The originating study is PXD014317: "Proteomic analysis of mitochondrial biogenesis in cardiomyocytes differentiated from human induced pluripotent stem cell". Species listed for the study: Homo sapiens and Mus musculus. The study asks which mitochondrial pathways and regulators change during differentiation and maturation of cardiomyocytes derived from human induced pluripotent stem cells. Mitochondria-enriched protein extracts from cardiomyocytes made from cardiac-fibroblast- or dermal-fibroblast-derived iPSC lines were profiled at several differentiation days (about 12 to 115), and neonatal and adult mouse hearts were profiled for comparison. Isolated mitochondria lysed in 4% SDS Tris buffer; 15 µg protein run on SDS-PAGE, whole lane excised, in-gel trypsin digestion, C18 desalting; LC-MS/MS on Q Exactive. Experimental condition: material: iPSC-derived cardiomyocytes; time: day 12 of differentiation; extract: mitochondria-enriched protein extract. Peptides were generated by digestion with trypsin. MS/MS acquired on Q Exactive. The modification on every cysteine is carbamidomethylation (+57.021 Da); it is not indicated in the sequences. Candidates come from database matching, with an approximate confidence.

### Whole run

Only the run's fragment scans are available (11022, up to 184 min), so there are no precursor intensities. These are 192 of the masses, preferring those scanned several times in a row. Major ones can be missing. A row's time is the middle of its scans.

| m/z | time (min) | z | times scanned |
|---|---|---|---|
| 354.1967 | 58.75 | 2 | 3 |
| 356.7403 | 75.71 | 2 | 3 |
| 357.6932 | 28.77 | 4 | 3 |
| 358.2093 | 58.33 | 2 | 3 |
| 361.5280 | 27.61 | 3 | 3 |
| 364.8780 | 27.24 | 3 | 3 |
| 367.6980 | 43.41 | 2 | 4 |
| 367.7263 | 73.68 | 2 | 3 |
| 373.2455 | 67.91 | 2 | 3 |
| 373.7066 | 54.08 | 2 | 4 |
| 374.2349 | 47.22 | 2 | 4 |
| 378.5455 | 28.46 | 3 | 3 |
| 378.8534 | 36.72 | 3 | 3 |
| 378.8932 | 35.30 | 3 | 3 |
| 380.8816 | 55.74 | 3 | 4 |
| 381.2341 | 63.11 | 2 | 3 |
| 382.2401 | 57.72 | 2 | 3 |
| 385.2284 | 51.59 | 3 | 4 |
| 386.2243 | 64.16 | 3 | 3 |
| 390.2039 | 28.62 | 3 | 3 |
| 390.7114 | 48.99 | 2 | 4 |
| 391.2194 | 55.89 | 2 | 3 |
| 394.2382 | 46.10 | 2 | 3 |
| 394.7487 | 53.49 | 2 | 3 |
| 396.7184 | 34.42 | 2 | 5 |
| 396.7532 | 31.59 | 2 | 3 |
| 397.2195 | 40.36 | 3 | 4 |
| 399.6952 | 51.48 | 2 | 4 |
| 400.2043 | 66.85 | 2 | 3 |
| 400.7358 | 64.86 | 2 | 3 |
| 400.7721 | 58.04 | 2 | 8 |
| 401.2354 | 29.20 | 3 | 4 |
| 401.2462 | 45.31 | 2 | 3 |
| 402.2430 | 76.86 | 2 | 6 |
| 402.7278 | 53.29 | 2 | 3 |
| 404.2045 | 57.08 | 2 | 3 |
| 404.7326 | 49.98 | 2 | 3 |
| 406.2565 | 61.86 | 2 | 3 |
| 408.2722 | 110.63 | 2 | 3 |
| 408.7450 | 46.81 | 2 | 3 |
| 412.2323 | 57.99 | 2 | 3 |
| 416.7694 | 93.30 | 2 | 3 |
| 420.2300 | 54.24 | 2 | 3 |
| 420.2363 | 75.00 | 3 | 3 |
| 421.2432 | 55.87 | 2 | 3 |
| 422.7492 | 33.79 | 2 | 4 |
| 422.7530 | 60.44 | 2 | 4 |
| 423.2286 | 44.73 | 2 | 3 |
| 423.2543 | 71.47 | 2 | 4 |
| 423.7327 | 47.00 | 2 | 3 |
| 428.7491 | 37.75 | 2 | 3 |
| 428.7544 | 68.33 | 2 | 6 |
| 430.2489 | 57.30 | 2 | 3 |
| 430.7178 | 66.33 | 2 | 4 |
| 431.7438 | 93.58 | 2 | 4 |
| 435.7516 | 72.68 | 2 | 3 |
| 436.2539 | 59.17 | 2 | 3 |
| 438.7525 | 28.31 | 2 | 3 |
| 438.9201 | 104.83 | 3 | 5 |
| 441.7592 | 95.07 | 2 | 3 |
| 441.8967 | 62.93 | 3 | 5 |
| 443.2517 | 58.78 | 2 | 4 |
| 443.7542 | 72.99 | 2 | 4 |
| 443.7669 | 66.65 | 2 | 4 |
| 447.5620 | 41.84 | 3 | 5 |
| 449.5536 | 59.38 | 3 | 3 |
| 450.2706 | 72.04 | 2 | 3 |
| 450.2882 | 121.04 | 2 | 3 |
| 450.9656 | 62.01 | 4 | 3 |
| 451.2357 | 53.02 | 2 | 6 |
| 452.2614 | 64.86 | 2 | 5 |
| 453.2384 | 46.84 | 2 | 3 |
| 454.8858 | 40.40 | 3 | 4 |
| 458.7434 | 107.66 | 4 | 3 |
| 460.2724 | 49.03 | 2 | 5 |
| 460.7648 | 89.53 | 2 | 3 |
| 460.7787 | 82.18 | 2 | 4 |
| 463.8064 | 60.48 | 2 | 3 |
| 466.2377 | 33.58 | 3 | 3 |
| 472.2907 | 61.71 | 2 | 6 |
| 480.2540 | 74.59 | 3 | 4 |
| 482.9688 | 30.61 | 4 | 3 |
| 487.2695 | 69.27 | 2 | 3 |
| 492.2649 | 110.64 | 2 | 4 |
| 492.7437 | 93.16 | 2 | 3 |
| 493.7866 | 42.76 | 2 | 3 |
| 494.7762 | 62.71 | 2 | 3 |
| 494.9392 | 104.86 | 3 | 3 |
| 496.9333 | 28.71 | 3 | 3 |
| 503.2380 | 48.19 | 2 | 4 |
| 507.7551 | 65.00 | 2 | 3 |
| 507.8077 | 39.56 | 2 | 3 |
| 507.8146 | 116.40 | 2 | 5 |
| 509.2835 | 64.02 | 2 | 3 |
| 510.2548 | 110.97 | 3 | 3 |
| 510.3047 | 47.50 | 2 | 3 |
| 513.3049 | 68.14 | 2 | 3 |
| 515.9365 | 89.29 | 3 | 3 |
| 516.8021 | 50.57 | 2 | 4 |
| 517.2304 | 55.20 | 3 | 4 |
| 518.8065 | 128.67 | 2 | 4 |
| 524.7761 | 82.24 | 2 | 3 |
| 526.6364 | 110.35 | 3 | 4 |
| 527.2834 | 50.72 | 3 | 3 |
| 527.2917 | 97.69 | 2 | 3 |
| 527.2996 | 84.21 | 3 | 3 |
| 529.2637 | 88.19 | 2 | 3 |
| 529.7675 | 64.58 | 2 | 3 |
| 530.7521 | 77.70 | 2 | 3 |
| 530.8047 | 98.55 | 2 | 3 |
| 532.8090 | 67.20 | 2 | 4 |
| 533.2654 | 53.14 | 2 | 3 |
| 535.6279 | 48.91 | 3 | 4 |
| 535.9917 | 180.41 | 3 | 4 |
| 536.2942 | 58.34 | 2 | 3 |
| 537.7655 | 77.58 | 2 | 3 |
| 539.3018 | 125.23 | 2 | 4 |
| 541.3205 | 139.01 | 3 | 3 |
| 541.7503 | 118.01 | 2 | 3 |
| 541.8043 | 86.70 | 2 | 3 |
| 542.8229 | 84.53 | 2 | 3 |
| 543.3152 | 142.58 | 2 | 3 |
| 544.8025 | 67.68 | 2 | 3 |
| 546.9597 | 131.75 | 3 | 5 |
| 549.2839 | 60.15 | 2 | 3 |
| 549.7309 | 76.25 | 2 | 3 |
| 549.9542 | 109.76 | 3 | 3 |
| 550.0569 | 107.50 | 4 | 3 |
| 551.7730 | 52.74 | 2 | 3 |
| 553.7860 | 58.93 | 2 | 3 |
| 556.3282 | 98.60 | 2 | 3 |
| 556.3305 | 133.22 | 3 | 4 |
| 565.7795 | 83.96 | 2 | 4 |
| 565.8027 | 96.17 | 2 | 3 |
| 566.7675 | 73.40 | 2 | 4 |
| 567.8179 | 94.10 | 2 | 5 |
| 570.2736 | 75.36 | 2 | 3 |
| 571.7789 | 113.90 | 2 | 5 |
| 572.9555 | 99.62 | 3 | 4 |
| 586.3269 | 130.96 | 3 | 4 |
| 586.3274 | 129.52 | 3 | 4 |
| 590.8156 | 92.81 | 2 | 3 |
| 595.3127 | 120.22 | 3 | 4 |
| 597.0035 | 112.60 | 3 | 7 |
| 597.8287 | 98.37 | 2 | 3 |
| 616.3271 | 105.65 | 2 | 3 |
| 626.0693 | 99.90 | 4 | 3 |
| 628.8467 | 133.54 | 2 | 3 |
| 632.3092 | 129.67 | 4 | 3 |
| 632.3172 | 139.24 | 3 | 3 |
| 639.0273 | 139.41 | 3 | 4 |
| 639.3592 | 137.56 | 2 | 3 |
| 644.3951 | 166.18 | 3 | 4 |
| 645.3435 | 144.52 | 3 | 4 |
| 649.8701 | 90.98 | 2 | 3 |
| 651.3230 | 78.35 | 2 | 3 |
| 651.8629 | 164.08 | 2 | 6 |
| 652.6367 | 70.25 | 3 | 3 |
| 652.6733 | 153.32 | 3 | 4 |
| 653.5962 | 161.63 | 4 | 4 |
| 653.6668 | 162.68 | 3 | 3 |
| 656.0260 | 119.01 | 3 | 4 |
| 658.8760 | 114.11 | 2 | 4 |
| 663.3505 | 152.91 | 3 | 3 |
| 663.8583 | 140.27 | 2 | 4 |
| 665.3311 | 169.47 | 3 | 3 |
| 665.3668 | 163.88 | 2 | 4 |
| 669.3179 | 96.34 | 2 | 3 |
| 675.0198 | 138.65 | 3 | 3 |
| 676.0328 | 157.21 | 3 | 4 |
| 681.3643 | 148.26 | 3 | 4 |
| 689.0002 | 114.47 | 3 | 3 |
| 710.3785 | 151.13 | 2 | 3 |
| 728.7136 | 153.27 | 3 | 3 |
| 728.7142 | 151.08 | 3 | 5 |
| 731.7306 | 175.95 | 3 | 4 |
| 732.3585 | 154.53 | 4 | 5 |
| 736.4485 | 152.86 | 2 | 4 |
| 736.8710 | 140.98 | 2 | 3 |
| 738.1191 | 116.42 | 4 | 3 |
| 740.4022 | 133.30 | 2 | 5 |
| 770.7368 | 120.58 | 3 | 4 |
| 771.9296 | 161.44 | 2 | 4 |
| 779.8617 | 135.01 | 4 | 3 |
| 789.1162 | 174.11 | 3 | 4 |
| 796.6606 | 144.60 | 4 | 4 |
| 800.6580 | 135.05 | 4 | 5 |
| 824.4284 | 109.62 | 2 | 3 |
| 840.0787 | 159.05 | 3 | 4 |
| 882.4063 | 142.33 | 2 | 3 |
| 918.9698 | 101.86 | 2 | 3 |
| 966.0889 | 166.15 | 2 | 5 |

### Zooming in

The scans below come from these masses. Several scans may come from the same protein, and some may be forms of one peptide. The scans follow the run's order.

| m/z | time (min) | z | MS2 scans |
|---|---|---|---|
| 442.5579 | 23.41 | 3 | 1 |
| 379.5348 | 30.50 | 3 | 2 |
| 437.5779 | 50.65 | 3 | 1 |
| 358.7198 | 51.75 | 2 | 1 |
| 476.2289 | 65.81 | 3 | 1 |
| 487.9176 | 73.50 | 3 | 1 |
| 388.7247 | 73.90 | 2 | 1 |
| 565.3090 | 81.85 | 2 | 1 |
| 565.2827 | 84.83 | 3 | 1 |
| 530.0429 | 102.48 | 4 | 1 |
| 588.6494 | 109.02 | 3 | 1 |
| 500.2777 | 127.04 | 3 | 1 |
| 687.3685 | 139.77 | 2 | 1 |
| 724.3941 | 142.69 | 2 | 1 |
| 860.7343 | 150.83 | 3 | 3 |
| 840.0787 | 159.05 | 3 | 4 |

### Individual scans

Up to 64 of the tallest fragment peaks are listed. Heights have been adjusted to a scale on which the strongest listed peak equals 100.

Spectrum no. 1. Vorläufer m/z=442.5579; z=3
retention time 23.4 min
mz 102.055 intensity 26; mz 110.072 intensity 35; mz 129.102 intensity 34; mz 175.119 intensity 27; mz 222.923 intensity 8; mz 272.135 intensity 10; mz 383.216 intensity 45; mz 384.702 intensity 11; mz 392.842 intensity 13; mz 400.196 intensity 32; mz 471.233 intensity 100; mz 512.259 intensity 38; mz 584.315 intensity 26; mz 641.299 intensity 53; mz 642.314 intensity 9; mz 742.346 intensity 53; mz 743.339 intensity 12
Putative peptide: RDQALTEEHAR
Probability correct: 99%
Peak identities: 102.06 (imm E), 110.07 (imm H), 175.12 (y1+), 272.14 (b2+), 383.22 (y3+), 400.20 (b3+), 471.23 (b4+), 512.26 (y4+), 584.32 (b5+), 641.30 (y5+), 742.35 (y6+)

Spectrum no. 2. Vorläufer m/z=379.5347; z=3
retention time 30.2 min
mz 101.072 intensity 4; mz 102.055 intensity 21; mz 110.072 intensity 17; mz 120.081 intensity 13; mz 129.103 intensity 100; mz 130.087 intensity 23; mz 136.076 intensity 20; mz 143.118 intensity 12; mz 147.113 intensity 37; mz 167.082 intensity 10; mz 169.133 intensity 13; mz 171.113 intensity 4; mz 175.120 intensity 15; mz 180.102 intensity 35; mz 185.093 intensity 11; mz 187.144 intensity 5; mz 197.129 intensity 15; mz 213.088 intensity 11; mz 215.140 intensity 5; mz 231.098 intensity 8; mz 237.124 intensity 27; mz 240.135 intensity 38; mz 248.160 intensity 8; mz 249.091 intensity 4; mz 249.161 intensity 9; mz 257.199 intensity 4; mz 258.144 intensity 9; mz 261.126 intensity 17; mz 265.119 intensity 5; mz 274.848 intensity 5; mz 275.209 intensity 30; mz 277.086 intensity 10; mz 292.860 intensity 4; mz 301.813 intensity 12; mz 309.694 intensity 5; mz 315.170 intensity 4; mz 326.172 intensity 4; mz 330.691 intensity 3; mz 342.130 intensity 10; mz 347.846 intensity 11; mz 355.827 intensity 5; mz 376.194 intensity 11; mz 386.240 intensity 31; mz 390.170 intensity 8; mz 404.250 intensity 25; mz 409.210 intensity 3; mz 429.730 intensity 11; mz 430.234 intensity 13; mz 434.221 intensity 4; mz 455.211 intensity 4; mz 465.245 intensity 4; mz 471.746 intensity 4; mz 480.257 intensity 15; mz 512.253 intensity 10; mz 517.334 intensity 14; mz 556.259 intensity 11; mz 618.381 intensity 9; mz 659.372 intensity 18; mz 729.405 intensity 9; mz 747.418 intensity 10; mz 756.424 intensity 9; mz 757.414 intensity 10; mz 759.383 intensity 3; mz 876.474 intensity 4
Putative peptide: M[Oxidation]ELETIKEK
Probability correct: 95%
Peak identities: 102.06 (imm E), 129.10 (y1-H2O+), 130.09 (y1-NH3+), 147.11 (y1+), 213.09 (b2-CH4SO+), 249.09 (a2+), 258.14 (y2-H2O+), 277.09 (b2+), 309.69 (y5++), 326.17 (b3-CH4SO+), 386.24 (y3-H2O+), 390.17 (b3+), 404.25 (y3+), 455.21 (b4-CH4SO+), 517.33 (y4+), 556.26 (b5-CH4SO+), 618.38 (y5+), 747.42 (y6+)

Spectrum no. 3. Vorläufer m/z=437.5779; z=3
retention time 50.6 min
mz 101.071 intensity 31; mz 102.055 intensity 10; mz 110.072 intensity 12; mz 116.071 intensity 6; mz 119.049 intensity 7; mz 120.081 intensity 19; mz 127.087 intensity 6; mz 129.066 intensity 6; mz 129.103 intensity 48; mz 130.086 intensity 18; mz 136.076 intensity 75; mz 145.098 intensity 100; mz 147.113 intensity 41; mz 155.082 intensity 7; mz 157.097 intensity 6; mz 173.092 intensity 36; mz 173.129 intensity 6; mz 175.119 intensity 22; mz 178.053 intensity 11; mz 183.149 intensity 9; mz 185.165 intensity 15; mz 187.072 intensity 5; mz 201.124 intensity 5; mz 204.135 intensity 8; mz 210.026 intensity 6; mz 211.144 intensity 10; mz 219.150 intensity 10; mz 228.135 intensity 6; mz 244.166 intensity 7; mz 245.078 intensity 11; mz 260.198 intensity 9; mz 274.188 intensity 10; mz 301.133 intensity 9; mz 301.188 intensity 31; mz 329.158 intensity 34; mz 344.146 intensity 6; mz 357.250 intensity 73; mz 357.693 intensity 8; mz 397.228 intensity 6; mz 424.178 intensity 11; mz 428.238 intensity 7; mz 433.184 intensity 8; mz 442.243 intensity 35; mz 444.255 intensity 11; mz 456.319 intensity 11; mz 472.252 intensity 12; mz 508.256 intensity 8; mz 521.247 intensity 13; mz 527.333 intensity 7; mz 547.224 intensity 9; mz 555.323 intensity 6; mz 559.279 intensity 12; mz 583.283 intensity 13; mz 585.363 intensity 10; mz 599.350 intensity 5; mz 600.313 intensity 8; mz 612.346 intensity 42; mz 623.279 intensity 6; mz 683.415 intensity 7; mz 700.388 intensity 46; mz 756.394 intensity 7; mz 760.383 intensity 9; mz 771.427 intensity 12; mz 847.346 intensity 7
Putative peptide: RGDIIGVQGNPGK
Probability correct: 99%
Peak identities: 101.07 (imm Q), 129.10 (y1-H2O+), 130.09 (y1-NH3+), 147.11 (y1+), 204.14 (y2+), 301.19 (y3+), 329.16 (b3+), 442.24 (b4+), 472.25 (y5+), 527.33 (a5+), 555.32 (b5+), 583.28 (y6-NH3+), 600.31 (y6+), 612.35 (b6+), 756.39 (y8+)

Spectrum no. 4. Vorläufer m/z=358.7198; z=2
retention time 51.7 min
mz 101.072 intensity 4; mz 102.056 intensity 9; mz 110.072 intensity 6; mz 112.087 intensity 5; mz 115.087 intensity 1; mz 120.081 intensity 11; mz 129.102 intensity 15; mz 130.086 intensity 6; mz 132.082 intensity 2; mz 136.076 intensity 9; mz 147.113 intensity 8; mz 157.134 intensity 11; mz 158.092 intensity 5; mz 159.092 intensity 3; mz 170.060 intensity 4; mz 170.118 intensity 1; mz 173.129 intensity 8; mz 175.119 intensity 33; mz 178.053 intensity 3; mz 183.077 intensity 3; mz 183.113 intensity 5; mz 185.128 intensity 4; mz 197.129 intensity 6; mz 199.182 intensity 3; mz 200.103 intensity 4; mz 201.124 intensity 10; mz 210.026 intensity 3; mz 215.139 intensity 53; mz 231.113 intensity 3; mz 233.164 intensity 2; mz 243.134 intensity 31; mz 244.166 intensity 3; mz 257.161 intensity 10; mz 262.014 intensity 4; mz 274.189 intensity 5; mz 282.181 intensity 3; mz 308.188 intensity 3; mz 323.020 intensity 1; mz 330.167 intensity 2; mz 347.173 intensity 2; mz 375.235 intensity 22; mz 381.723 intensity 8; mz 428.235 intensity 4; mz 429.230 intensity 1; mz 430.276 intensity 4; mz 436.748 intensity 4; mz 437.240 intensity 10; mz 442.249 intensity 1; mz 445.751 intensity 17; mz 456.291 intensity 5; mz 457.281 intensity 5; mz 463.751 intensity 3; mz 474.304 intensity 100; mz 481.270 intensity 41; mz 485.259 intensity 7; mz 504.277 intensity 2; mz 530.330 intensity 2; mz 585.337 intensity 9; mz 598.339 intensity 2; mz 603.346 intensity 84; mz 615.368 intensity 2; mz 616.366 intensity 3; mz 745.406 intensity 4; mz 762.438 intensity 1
Putative peptide: none found

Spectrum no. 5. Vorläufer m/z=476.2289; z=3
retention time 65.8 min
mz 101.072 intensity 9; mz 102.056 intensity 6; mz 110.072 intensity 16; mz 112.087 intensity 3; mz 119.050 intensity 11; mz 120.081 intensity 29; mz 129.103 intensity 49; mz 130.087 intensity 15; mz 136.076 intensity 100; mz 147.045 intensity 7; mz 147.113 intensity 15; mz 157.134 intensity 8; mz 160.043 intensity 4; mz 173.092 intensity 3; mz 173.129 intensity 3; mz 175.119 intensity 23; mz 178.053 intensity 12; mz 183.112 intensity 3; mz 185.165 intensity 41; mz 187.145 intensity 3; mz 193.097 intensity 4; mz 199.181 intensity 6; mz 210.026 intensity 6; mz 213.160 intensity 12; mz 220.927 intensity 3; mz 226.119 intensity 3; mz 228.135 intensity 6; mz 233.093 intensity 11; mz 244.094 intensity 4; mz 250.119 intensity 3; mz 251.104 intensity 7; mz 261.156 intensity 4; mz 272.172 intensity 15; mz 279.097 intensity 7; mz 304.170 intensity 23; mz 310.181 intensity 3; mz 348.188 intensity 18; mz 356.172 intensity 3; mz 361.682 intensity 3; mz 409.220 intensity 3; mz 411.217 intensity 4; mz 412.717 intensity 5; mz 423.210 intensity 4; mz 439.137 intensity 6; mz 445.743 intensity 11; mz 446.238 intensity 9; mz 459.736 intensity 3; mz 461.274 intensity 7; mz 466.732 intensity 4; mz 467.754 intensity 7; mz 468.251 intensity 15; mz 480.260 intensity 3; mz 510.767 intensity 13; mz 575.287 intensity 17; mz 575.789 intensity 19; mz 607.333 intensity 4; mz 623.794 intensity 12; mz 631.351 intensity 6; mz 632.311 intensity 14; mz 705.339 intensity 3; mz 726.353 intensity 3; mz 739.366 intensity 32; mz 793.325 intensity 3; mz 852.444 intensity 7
Putative peptide: YNEAQVDFRER
Probability correct: 99%
Peak identities: 101.07 (imm Q), 102.06 (imm E), 112.09 (imm R-NH3), 120.08 (imm F), 136.08 (imm Y), 175.12 (y1+), 250.12 (a2+), 304.17 (y4++), 361.68 (y5++), 411.22 (y6++), 466.73 (y7-NH3++), 510.77 (y8++), 575.29 (y9++), 575.79 (y9++ 13C), 607.33 (y4+), 623.79 (y10-NH3++), 632.31 (y10++), 705.34 (y5-NH3+)

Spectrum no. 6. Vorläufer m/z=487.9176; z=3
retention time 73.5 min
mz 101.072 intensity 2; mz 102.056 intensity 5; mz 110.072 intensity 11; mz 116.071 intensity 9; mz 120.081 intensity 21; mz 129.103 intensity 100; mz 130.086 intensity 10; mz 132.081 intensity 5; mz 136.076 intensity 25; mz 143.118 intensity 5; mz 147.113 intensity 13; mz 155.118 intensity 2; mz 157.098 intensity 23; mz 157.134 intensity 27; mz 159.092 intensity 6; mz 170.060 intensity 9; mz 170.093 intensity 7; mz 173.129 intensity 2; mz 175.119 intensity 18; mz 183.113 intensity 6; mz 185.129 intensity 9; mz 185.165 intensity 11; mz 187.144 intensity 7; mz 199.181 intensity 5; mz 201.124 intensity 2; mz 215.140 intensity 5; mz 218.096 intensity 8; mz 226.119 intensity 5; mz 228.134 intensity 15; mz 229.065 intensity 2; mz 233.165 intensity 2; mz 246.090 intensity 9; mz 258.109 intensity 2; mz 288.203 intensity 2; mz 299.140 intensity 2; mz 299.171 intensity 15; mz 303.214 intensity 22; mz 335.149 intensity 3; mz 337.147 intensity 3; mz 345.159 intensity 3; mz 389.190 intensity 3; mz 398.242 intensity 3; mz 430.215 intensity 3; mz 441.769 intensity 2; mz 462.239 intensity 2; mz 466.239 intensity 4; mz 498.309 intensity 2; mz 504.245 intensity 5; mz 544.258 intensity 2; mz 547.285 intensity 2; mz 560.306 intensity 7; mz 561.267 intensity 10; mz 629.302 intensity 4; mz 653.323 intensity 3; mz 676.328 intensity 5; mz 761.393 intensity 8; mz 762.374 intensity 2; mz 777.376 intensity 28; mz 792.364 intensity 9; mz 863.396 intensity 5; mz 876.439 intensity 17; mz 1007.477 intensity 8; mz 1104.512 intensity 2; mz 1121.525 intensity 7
Putative peptide: GVAINMVTEEDKR
Probability correct: 99%
Peak identities: 102.06 (imm E), 129.10 (a2+), 157.10 (b2+), 157.13 (int AI-CO), 173.13 (int VT-CO), 175.12 (y1+), 183.11 (int VT-H2O), 185.13 (int AI), 201.12 (int VT), 218.10 (int NM-CO), 228.13 (b3+), 246.09 (int NM), 299.17 (int AIN), 303.21 (y2+), 345.16 (int NMV), 389.19 (y6++), 398.24 (int VAIN), 430.22 (y7-NH3++), 504.25 (y8++), 547.29 (y4+), 561.27 (y9++), 653.32 (y11++), 676.33 (y5+), 777.38 (y6+), 876.44 (y7+), 1007.48 (y8+), 1121.53 (y9+)

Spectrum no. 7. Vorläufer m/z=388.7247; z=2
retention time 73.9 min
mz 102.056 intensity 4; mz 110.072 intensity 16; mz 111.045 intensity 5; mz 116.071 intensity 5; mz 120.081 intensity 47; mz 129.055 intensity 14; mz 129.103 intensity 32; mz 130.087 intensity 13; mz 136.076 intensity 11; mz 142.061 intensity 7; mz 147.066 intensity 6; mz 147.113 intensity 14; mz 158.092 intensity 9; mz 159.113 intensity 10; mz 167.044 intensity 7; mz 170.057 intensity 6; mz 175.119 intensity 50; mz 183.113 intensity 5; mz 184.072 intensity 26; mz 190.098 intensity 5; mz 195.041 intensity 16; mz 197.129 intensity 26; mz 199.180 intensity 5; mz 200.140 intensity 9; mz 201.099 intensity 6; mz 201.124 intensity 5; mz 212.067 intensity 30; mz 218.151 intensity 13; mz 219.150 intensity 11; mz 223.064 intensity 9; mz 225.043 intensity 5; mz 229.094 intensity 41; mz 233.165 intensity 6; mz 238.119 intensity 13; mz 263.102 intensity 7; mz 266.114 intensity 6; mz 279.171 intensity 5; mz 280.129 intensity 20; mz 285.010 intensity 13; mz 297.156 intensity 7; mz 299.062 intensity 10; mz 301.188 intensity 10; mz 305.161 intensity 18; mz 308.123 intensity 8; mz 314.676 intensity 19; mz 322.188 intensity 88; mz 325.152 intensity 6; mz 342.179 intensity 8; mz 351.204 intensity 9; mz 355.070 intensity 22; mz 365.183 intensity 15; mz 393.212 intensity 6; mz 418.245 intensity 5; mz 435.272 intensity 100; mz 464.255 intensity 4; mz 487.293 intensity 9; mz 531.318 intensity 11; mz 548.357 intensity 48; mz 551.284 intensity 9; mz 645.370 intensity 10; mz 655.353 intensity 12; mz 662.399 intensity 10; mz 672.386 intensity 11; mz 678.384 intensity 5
Putative peptide: NGGLLFR
Probability correct: 95%
Peak identities: 120.08 (imm F), 158.09 (y1-NH3+), 175.12 (y1+), 201.10 (a3+), 212.07 (b3-NH3+), 229.09 (b3+), 305.16 (y2-NH3+), 322.19 (y2+), 325.15 (b4-NH3+), 342.18 (b4+), 418.25 (y3-NH3+), 435.27 (y3+), 548.36 (y4+), 645.37 (y6-NH3+), 662.40 (y6+)

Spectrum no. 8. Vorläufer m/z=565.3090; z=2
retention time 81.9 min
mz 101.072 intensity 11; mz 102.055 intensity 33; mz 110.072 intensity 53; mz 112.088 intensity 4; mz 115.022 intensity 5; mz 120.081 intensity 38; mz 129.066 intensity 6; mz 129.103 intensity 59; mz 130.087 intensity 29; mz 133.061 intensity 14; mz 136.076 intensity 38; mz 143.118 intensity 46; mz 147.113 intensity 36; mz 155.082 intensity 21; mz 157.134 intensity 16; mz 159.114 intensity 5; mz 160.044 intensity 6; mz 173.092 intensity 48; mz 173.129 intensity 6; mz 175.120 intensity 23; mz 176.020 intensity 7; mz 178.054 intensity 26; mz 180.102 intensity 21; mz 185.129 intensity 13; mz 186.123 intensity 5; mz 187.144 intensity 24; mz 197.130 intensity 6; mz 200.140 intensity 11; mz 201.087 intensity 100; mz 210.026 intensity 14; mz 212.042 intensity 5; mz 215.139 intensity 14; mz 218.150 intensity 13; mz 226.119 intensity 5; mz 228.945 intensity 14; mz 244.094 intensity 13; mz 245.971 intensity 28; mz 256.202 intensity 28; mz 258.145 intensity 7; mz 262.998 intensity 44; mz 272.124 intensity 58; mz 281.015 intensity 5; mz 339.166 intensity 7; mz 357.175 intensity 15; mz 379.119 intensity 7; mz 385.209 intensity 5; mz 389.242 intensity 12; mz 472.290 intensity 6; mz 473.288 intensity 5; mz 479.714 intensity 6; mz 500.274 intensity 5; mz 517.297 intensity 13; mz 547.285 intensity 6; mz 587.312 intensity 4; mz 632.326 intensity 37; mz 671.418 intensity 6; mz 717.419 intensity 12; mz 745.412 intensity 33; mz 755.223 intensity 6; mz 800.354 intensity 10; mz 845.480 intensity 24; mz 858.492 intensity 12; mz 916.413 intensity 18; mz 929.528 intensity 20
Putative peptide: none found

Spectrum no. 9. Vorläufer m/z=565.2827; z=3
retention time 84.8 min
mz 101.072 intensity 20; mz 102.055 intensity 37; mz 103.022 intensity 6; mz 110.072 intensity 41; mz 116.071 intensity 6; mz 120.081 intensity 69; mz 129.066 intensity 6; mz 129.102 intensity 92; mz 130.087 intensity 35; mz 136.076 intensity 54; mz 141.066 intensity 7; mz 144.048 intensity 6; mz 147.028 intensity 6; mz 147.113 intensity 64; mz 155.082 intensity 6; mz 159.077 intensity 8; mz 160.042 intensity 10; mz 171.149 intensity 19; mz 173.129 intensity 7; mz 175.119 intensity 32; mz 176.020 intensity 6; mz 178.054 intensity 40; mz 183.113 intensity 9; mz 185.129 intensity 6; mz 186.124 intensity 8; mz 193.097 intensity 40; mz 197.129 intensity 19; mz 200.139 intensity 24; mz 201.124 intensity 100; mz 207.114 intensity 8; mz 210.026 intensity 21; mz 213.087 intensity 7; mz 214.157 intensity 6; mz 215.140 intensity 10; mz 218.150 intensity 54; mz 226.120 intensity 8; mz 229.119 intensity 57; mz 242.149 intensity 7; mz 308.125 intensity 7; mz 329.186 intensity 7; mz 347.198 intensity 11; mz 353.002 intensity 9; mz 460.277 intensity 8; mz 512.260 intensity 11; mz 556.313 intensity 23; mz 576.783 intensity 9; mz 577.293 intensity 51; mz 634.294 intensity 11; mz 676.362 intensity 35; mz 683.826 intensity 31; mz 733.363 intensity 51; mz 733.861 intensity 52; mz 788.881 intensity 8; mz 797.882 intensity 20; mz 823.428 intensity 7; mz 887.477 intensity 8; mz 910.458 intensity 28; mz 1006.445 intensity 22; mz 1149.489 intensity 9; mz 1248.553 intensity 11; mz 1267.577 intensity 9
Putative peptide: VEVVDEERYDIEAK
Probability correct: 99%
Peak identities: 102.06 (imm E), 129.10 (y1-H2O+), 130.09 (y1-NH3+), 136.08 (imm Y), 147.11 (y1+), 200.14 (y2-H2O+), 201.12 (a2+), 218.15 (y2+), 229.12 (b2+), 329.19 (y3-H2O+), 347.20 (y3+), 460.28 (y4+), 512.26 (y8++), 576.78 (y9++), 634.29 (y10++), 683.83 (y11++), 733.36 (y12++), 733.86 (y12++ 13C), 788.88 (y13-H2O++), 797.88 (y13++), 1267.58 (y10+)
Probably co-isolated: GYSFVTTAER (2+, m/z 565.78): 175.12 (y1+), 308.13 (b3+), 577.29 (y5+), 676.36 (y6+), 823.43 (y7+)

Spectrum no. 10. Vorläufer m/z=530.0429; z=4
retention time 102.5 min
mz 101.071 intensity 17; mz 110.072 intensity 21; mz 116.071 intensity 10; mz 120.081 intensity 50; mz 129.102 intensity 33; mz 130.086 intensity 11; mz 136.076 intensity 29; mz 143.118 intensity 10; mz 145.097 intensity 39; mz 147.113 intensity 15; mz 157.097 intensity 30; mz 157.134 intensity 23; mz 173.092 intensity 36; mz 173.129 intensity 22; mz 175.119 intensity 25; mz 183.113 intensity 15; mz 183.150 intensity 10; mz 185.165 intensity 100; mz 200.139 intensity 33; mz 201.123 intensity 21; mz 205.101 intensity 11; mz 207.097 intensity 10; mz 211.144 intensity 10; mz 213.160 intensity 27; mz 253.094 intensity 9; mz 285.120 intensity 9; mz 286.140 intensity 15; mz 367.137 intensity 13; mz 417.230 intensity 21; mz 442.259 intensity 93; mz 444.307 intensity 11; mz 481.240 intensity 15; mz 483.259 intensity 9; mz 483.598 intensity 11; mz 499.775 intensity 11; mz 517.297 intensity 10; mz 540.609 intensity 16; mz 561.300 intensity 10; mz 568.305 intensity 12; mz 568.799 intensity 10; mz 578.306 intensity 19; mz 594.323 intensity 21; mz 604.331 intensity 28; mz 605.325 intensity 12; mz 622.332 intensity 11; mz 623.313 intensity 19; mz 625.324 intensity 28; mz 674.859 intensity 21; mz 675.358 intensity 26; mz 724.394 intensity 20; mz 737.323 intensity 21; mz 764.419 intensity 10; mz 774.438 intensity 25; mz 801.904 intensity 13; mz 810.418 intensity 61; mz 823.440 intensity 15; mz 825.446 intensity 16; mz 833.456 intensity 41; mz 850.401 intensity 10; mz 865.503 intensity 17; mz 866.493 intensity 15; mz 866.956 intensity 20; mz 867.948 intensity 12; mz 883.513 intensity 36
Putative peptide: LVTAIGDVVNHDPAVGDRLR
Probability correct: 99%
Peak identities: 110.07 (imm H), 129.10 (int VG-CO), 145.10 (int TA-CO), 157.10 (int VG), 173.09 (int TA), 173.13 (int VT-CO), 175.12 (y1+), 183.11 (int VT-H2O), 185.17 (a2+), 201.12 (int VT), 213.16 (b2+), 253.09 (int HD), 286.14 (int IGD), 367.14 (int NHD), 442.26 (y8++), 444.31 (y3+), 483.26 (y13+++), 483.60 (y13+++ 13C), 499.78 (y9++), 540.61 (y15+++), 568.31 (y10++), 578.31 (y16+++), 625.32 (y11++), 674.86 (y12++), 675.36 (y12++ 13C), 724.39 (y13++), 801.90 (y15-NH3++), 810.42 (y15++), 865.50 (y8-H2O+), 866.49 (y8-NH3+), 866.96 (y16++), 883.51 (y8+)

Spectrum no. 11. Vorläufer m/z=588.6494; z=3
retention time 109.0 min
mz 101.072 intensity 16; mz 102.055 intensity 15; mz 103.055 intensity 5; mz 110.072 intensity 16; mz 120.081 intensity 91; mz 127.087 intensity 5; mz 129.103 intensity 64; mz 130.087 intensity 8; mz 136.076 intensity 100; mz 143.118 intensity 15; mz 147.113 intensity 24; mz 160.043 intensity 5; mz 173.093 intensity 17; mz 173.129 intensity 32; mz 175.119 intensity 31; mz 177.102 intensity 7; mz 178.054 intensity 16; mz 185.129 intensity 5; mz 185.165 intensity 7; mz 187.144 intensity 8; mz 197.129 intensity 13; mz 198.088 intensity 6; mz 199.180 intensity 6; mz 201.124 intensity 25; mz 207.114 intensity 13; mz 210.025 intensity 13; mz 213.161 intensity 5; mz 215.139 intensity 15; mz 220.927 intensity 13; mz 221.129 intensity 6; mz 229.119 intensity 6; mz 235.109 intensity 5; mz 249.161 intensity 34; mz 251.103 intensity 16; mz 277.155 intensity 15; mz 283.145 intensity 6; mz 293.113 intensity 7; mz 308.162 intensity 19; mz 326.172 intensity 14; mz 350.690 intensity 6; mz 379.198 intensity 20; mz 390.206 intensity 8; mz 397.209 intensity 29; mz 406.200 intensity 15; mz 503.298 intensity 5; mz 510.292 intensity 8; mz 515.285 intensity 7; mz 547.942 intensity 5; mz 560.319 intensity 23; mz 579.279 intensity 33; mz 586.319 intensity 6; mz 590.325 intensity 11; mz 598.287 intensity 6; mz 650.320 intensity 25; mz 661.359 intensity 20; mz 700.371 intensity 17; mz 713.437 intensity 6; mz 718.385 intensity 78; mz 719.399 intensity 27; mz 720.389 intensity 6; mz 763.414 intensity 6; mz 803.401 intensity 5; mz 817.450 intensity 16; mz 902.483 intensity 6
Putative peptide: IYELAAGGTAVGTGLNTR
Probability correct: 99%
Peak identities: 102.06 (imm E), 136.08 (imm Y), 175.12 (y1+), 249.16 (a2+), 277.16 (b2+), 350.69 (y7-H2O++), 390.21 (y3+), 406.20 (b3+), 503.30 (y4+), 560.32 (y5+), 590.33 (b5+), 661.36 (b6+), 700.37 (b7-H2O+), 718.39 (b7+), 817.45 (y8+)

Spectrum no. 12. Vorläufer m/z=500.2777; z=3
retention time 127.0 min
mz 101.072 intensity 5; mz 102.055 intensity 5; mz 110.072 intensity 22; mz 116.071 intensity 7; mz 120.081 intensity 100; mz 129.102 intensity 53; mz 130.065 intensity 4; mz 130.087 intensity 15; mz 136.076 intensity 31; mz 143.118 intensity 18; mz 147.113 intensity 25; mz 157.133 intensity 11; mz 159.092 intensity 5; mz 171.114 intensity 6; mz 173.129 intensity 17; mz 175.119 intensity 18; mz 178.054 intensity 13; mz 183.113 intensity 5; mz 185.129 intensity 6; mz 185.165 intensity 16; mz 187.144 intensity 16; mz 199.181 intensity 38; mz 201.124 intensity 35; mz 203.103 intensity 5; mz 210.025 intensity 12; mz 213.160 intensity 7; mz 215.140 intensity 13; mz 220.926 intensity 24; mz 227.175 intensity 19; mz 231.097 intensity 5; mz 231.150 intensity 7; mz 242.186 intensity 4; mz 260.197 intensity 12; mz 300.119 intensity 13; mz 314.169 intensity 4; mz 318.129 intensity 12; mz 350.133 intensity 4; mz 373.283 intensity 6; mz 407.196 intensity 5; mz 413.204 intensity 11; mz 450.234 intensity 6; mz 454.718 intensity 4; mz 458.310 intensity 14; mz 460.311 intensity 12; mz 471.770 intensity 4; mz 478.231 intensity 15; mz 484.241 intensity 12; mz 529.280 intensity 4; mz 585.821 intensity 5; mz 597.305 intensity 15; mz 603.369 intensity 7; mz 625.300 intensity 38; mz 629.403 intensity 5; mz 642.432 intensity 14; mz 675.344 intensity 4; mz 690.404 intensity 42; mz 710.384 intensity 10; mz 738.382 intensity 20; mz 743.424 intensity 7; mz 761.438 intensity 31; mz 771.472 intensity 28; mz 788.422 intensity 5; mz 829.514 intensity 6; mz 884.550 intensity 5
Putative peptide: KYDAFLASE[Methyl]SLIK
Probability correct: 90%
Peak identities: 120.08 (imm F), 129.10 (y1-H2O+), 130.09 (y1-NH3+), 136.08 (imm Y), 147.11 (y1+), 157.13 (int LA-CO), 173.13 (int SL-CO), 183.11 (int SL-H2O), 185.13 (int LA), 187.14 (y3++), 199.18 (int LI-CO), 201.12 (int SL), 203.10 (int SE[Methyl]-CO), 227.18 (int LI), 231.10 (int SE[Methyl]), 242.19 (y2-H2O+), 260.20 (y2+), 300.12 (int SE[Methyl]S-H2O), 318.13 (int SE[Methyl]S), 350.13 (int YDA), 373.28 (y3+), 407.20 (b3+), 450.23 (a4+), 460.31 (y4+), 478.23 (b4+), 597.31 (a5+), 603.37 (y5+), 625.30 (b5+), 690.40 (y6+), 710.38 (a6+), 738.38 (b6+), 743.42 (y7-H2O+), 761.44 (y7+)

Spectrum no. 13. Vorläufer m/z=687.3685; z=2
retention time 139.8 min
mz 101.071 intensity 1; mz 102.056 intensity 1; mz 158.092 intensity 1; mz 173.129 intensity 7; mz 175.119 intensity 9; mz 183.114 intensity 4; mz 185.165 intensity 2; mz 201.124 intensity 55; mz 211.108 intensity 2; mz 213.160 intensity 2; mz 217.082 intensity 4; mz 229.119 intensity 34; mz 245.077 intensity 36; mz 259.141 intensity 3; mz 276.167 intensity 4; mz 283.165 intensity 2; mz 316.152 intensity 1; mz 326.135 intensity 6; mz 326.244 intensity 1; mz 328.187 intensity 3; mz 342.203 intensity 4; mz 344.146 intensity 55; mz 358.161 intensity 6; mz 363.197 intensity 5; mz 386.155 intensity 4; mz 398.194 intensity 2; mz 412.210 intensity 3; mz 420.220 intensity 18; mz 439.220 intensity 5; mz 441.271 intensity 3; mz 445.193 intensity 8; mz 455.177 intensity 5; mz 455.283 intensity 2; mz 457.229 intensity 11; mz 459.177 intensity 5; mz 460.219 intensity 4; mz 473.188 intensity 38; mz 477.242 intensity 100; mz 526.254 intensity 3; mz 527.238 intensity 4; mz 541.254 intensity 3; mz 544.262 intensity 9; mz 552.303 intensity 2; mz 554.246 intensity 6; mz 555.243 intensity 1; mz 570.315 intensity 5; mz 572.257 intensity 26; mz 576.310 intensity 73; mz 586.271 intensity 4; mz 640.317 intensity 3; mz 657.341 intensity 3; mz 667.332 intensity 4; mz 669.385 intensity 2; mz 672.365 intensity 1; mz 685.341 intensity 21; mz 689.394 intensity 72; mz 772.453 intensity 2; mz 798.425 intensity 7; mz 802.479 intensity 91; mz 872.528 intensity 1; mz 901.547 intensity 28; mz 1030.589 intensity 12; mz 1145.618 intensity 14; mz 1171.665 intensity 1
Putative peptide: RHDYLLSKGER
Probability correct: 50%
Lower-ranked matches: RHYDLLSKGER (40%)
The order of two neighbouring residues is in doubt.
Peak identities, taking the likeliest candidate: 102.06 (imm E), 158.09 (y1-NH3+), 175.12 (y1+), 544.26 (a4+), 554.25 (b4-H2O+), 572.26 (b4+), 576.31 (y5+), 667.33 (b5-H2O+), 672.37 (y6-NH3+), 685.34 (b5+), 689.39 (y6+), 798.43 (b6+), 802.48 (y7+)

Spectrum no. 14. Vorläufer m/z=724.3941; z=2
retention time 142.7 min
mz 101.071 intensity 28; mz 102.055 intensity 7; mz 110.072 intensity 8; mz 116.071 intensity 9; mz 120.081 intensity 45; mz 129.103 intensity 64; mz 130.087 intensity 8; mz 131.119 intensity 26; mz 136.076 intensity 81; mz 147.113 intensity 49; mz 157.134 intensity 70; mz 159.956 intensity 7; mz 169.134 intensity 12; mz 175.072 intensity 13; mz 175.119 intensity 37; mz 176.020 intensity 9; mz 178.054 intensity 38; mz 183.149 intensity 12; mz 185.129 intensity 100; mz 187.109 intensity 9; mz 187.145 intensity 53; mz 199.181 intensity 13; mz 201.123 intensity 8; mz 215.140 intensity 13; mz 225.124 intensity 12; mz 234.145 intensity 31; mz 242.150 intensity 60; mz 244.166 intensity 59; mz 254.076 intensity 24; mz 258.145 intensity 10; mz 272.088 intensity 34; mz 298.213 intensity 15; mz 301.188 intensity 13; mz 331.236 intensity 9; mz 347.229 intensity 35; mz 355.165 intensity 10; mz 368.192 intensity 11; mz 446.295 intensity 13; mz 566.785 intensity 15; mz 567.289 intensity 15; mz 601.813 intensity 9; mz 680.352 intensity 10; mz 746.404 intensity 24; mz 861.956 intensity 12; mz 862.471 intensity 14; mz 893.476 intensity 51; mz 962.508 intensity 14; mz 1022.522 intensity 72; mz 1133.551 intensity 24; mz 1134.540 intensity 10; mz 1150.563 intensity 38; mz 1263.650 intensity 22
Putative peptide: ALLQEFDNAVLSK
Probability correct: 99%
Peak identities: 101.07 (imm Q), 102.06 (imm E), 120.08 (imm F), 129.10 (y1-H2O+), 130.09 (y1-NH3+), 147.11 (y1+), 157.13 (a2+), 185.13 (b2+), 201.12 (int LS), 234.15 (y2+), 242.15 (int LQ), 298.21 (b3+), 347.23 (y3+), 446.30 (y4+), 566.79 (y10-H2O++), 567.29 (y10-H2O++ 13C), 680.35 (y12-NH3++), 746.40 (y7+), 893.48 (y8+), 1022.52 (y9+), 1133.55 (y10-NH3+), 1150.56 (y10+), 1263.65 (y11+)

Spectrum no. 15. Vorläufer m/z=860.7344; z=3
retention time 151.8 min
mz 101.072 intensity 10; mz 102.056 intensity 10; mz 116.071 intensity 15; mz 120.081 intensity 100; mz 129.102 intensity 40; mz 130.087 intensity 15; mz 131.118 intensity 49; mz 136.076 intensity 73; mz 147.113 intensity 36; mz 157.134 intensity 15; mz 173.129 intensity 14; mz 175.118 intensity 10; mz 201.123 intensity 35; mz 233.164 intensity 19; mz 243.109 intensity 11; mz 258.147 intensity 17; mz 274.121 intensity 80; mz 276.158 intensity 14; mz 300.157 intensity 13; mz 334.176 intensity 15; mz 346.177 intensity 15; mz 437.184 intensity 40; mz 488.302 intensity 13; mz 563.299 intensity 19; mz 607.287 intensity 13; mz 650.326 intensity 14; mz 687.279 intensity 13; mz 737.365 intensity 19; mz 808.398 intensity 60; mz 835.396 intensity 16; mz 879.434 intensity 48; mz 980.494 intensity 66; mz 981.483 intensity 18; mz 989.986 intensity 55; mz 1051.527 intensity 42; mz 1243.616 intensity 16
Putative peptide: LCYVALDFEQEMAMAASSSSLEK
Probability correct: 90%
Peak identities: 102.06 (imm E), 120.08 (imm F), 129.10 (y1-H2O+), 130.09 (y1-NH3+), 136.08 (imm Y), 147.11 (y1+), 173.13 (int SL-CO), 201.12 (int SL), 258.15 (y2-H2O+), 274.12 (b2+), 276.16 (y2+), 334.18 (int YVA), 437.18 (b3+), 563.30 (y5+), 607.29 (b5+), 650.33 (y6+), 737.37 (y7+), 808.40 (y8+), 835.40 (b7+), 879.43 (y9+)

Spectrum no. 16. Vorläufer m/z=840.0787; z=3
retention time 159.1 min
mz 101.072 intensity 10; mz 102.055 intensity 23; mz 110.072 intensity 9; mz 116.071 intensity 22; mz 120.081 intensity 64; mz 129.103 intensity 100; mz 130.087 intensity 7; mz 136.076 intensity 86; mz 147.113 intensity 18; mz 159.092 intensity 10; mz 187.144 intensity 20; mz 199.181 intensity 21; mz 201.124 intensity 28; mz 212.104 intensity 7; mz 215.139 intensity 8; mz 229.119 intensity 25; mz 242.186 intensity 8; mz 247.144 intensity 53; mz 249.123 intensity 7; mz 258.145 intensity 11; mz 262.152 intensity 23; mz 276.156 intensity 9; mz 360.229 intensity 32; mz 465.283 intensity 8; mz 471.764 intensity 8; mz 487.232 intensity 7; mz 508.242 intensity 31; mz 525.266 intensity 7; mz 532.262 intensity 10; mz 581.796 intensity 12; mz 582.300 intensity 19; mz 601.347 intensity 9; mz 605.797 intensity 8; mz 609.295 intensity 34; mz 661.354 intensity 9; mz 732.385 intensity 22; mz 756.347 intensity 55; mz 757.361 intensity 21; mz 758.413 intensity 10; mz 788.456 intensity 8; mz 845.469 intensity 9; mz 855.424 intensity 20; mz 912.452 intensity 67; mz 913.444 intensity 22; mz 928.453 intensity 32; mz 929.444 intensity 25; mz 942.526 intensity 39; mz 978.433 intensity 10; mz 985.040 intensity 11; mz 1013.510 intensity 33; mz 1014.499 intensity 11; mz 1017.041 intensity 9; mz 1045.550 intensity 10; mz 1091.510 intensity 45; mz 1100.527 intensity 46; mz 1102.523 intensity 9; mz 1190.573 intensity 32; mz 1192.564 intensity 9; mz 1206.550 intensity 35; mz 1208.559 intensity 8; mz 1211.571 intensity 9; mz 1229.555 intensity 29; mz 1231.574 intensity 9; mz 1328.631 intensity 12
Putative peptide: IKWGDAGAEYVVESTGVFTTMEK
Probability correct: 99%
Peak identities: 102.06 (imm E), 120.08 (imm F), 129.10 (y1-H2O+), 130.09 (y1-NH3+), 136.08 (imm Y), 147.11 (y1+), 159.09 (imm W), 201.12 (int VE-CO), 229.12 (int VE), 242.19 (b2+), 247.14 (int VF), 249.12 (int FT), 258.15 (y2-H2O+), 276.16 (y2+), 487.23 (int KWGD), 508.24 (y4+), 582.30 (b5-H2O+), 609.30 (y5+), 756.35 (y6+), 855.42 (y7+), 912.45 (y8+), 928.45 (b9+), 1013.51 (y9+), 1091.51 (b10+), 1100.53 (y10+), 1190.57 (b11+), 1211.57 (y11-H2O+), 1229.56 (y11+), 1328.63 (y12+)

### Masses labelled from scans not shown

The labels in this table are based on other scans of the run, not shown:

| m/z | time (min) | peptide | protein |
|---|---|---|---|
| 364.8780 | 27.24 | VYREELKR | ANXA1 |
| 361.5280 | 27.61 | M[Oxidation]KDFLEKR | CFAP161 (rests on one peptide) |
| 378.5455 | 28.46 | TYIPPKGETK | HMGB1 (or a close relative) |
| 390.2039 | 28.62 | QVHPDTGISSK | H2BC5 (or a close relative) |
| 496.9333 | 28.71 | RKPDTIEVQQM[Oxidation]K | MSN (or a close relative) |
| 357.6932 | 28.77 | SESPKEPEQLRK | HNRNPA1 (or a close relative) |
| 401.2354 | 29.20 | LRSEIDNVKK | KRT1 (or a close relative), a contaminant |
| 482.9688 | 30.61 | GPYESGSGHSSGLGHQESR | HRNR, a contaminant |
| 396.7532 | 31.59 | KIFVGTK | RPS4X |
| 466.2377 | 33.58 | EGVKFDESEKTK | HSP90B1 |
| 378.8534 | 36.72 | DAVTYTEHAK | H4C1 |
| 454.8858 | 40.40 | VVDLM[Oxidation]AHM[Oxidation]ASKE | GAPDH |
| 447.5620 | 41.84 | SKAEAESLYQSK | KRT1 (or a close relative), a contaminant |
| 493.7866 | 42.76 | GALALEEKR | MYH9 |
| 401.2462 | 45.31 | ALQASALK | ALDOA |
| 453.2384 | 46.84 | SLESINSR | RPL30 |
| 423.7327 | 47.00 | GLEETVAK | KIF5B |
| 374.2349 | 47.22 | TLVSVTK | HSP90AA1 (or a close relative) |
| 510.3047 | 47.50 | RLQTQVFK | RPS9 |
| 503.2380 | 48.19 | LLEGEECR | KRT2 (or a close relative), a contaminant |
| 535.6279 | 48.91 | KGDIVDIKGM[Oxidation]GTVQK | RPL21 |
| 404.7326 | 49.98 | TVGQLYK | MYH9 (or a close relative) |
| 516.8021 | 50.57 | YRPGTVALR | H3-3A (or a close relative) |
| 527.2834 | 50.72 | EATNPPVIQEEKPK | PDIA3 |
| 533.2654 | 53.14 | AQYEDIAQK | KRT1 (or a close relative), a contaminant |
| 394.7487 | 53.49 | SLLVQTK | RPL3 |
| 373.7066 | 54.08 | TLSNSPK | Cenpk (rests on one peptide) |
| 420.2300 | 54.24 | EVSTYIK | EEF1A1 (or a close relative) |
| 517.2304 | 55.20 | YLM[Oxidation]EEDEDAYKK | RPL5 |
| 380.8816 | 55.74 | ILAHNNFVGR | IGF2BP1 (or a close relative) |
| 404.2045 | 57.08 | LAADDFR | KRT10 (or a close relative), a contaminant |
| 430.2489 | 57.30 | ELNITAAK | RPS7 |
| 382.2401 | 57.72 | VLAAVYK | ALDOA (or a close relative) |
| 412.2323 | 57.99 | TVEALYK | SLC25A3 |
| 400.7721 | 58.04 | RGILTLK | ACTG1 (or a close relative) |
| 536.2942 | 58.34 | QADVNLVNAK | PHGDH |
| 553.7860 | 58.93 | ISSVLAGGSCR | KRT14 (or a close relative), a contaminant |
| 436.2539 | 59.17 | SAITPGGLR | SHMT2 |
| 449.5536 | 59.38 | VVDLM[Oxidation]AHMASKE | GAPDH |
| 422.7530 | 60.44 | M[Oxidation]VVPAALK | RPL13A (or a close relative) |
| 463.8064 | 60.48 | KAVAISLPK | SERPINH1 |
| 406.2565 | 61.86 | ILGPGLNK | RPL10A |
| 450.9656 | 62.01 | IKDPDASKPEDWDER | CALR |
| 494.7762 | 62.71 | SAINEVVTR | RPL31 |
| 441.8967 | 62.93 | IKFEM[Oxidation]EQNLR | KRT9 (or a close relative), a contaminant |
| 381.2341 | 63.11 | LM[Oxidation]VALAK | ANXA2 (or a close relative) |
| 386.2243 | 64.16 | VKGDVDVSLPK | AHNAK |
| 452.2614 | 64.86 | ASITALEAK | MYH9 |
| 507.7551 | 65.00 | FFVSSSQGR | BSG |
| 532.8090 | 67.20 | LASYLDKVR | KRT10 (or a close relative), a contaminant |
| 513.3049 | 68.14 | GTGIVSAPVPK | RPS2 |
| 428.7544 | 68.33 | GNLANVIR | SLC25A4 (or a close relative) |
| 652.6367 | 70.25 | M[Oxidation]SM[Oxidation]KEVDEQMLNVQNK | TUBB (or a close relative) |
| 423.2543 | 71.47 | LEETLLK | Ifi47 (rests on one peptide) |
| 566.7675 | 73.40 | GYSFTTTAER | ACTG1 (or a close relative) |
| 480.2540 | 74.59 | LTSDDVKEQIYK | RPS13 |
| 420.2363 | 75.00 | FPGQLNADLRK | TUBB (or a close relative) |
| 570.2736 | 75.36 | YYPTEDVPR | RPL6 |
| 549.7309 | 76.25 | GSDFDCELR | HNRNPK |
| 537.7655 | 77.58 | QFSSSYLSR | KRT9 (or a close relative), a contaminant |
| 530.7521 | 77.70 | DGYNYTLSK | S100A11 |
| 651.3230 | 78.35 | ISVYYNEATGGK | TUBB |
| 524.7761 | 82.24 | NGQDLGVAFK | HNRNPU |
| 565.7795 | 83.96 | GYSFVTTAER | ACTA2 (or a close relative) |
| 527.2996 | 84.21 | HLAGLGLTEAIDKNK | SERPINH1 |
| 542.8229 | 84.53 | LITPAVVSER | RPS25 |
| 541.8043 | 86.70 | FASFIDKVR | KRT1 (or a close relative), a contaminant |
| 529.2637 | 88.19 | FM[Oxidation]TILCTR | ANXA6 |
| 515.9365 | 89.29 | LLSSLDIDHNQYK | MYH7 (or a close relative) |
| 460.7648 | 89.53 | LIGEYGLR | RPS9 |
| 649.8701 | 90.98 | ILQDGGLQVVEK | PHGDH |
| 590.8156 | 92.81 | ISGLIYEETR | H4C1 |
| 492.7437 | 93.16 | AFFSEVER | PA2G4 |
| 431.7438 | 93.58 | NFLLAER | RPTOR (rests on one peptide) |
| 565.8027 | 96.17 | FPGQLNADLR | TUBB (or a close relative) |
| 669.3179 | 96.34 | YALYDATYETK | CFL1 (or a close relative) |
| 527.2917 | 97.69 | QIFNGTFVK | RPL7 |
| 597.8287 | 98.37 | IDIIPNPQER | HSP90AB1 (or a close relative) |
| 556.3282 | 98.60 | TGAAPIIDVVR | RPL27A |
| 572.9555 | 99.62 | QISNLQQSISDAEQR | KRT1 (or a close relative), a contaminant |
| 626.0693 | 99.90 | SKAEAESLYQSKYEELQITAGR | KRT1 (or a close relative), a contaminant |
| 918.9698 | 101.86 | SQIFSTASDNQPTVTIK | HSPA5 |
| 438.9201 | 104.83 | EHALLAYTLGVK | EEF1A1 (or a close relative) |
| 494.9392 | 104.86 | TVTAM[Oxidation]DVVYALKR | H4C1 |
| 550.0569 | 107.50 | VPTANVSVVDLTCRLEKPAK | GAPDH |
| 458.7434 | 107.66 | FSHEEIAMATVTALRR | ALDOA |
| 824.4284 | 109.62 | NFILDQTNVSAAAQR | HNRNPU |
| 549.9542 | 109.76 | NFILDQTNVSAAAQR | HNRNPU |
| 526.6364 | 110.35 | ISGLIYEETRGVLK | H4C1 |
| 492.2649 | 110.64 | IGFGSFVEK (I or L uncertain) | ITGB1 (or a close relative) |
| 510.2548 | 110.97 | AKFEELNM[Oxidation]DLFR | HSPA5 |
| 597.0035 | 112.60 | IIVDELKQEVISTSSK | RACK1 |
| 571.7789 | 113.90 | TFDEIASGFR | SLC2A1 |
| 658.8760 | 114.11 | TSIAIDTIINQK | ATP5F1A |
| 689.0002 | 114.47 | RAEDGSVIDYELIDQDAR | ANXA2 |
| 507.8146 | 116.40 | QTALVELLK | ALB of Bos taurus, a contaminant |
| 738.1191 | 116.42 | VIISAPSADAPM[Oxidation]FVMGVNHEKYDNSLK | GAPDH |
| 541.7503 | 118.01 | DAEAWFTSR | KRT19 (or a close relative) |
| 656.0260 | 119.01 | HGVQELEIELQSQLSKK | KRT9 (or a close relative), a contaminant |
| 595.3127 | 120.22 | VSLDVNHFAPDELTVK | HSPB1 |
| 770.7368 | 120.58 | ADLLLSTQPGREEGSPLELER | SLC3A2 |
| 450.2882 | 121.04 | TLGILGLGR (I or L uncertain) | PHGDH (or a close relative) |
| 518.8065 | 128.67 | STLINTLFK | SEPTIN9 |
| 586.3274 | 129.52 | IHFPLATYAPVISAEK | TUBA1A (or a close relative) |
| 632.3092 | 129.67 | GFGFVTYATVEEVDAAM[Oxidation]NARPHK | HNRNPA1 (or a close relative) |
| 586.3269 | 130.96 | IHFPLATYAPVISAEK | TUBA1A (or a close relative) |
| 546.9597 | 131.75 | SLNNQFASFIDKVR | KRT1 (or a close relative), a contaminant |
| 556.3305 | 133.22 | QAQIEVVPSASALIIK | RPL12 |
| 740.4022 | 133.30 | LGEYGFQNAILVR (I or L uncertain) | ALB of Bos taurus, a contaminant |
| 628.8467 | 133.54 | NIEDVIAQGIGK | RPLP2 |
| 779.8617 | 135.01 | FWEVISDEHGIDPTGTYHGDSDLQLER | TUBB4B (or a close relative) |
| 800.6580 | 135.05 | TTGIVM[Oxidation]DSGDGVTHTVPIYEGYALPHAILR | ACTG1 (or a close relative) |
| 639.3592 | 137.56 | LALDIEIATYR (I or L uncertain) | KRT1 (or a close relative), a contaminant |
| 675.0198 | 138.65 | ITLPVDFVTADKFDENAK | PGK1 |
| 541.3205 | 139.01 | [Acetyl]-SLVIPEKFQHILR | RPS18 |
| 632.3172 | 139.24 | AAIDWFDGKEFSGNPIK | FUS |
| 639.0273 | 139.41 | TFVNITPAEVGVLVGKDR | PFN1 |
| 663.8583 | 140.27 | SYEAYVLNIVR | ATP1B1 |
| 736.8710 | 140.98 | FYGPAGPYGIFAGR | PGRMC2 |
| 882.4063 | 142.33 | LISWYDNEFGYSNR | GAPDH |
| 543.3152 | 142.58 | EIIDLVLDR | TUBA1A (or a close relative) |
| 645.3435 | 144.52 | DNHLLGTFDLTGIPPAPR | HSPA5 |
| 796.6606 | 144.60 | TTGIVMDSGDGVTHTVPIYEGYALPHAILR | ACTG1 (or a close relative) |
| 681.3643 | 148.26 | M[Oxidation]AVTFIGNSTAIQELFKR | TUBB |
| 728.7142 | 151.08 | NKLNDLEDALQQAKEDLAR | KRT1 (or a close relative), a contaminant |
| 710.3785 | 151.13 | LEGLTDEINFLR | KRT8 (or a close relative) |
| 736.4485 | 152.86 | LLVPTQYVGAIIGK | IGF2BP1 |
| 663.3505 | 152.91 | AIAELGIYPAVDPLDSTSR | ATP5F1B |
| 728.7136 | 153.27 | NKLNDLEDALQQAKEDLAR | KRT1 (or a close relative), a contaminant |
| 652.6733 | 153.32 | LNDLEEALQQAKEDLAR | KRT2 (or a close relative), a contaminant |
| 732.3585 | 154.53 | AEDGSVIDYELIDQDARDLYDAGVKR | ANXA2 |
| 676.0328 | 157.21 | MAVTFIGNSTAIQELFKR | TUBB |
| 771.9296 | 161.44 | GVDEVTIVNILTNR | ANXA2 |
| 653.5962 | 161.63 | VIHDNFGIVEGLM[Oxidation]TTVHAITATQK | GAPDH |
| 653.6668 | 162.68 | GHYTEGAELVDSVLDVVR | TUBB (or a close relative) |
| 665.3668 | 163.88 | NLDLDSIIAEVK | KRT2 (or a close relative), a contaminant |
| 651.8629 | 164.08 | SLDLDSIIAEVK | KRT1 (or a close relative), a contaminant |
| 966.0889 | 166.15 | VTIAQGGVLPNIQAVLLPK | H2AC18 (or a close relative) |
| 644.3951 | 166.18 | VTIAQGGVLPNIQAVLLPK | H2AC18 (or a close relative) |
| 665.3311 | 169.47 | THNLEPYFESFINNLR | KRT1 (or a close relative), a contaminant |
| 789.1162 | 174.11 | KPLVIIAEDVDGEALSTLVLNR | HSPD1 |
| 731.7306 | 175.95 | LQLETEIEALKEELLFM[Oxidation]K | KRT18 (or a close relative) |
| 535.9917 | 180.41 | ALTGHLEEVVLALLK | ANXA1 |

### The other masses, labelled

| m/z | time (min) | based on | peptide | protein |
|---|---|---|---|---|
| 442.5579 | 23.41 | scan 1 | RDQALTEEHAR | ACTN1 |
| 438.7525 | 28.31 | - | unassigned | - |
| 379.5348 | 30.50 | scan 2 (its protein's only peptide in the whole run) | M[Oxidation]ELETIKEK | NDE1 (rests on one peptide) |
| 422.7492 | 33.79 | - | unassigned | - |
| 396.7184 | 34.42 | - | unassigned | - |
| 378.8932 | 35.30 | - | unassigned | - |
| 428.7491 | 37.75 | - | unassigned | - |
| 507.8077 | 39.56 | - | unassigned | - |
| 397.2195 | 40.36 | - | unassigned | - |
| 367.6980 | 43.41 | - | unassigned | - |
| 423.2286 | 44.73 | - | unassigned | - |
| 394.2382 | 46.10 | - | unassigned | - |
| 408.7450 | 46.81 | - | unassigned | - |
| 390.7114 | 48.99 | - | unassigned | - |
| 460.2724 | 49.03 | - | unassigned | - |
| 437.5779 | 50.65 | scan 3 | RGDIIGVQGNPGK | KARS1 |
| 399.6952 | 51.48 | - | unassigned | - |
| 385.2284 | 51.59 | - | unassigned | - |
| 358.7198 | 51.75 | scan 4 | unassigned | - |
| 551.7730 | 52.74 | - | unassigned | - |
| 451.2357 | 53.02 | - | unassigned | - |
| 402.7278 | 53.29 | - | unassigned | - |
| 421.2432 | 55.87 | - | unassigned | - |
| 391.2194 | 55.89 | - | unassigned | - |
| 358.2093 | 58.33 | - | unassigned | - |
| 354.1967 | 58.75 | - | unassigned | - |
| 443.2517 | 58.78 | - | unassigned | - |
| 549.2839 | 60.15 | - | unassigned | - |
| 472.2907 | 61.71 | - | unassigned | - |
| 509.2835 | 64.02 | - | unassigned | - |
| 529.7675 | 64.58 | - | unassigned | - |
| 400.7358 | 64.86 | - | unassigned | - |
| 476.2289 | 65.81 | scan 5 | YNEAQVDFRER | STX3 |
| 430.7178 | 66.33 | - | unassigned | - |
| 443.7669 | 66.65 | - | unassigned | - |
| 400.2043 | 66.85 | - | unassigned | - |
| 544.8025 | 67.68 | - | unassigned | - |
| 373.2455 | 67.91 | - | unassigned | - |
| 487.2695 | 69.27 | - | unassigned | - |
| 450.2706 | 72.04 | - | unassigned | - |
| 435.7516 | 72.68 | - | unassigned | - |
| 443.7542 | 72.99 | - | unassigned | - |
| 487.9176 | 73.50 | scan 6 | GVAINMVTEEDKR | EIF4A1 |
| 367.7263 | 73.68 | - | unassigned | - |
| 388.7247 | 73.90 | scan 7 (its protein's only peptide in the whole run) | NGGLLFR | TMTC4 (rests on one peptide) |
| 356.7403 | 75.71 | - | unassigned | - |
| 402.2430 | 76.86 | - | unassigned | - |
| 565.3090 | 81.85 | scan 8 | unassigned | - |
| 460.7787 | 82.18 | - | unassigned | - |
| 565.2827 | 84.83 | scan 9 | VEVVDEERYDIEAK | TNNI1 |
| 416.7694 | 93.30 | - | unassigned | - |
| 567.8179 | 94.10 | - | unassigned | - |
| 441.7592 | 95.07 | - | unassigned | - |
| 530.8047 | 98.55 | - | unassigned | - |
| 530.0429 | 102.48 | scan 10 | LVTAIGDVVNHDPAVGDRLR | PYGM |
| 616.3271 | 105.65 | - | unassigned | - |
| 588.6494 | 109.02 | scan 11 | IYELAAGGTAVGTGLNTR | FH |
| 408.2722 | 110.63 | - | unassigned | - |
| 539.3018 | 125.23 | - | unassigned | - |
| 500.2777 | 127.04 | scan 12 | KYDAFLASE[Methyl]SLIK | RPL10A |
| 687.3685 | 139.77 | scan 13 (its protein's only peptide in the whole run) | RHDYLLSKGER (uncertain) | Tdo2, if the peptide is right (rests on one peptide) |
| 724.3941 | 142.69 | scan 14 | ALLQEFDNAVLSK | KIF23 |
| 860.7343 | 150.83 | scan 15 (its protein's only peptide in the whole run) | LCYVALDFEQEMAMAASSSSLEK | POTEI (rests on one peptide) |
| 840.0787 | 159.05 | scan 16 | IKWGDAGAEYVVESTGVFTTMEK | GAPDH |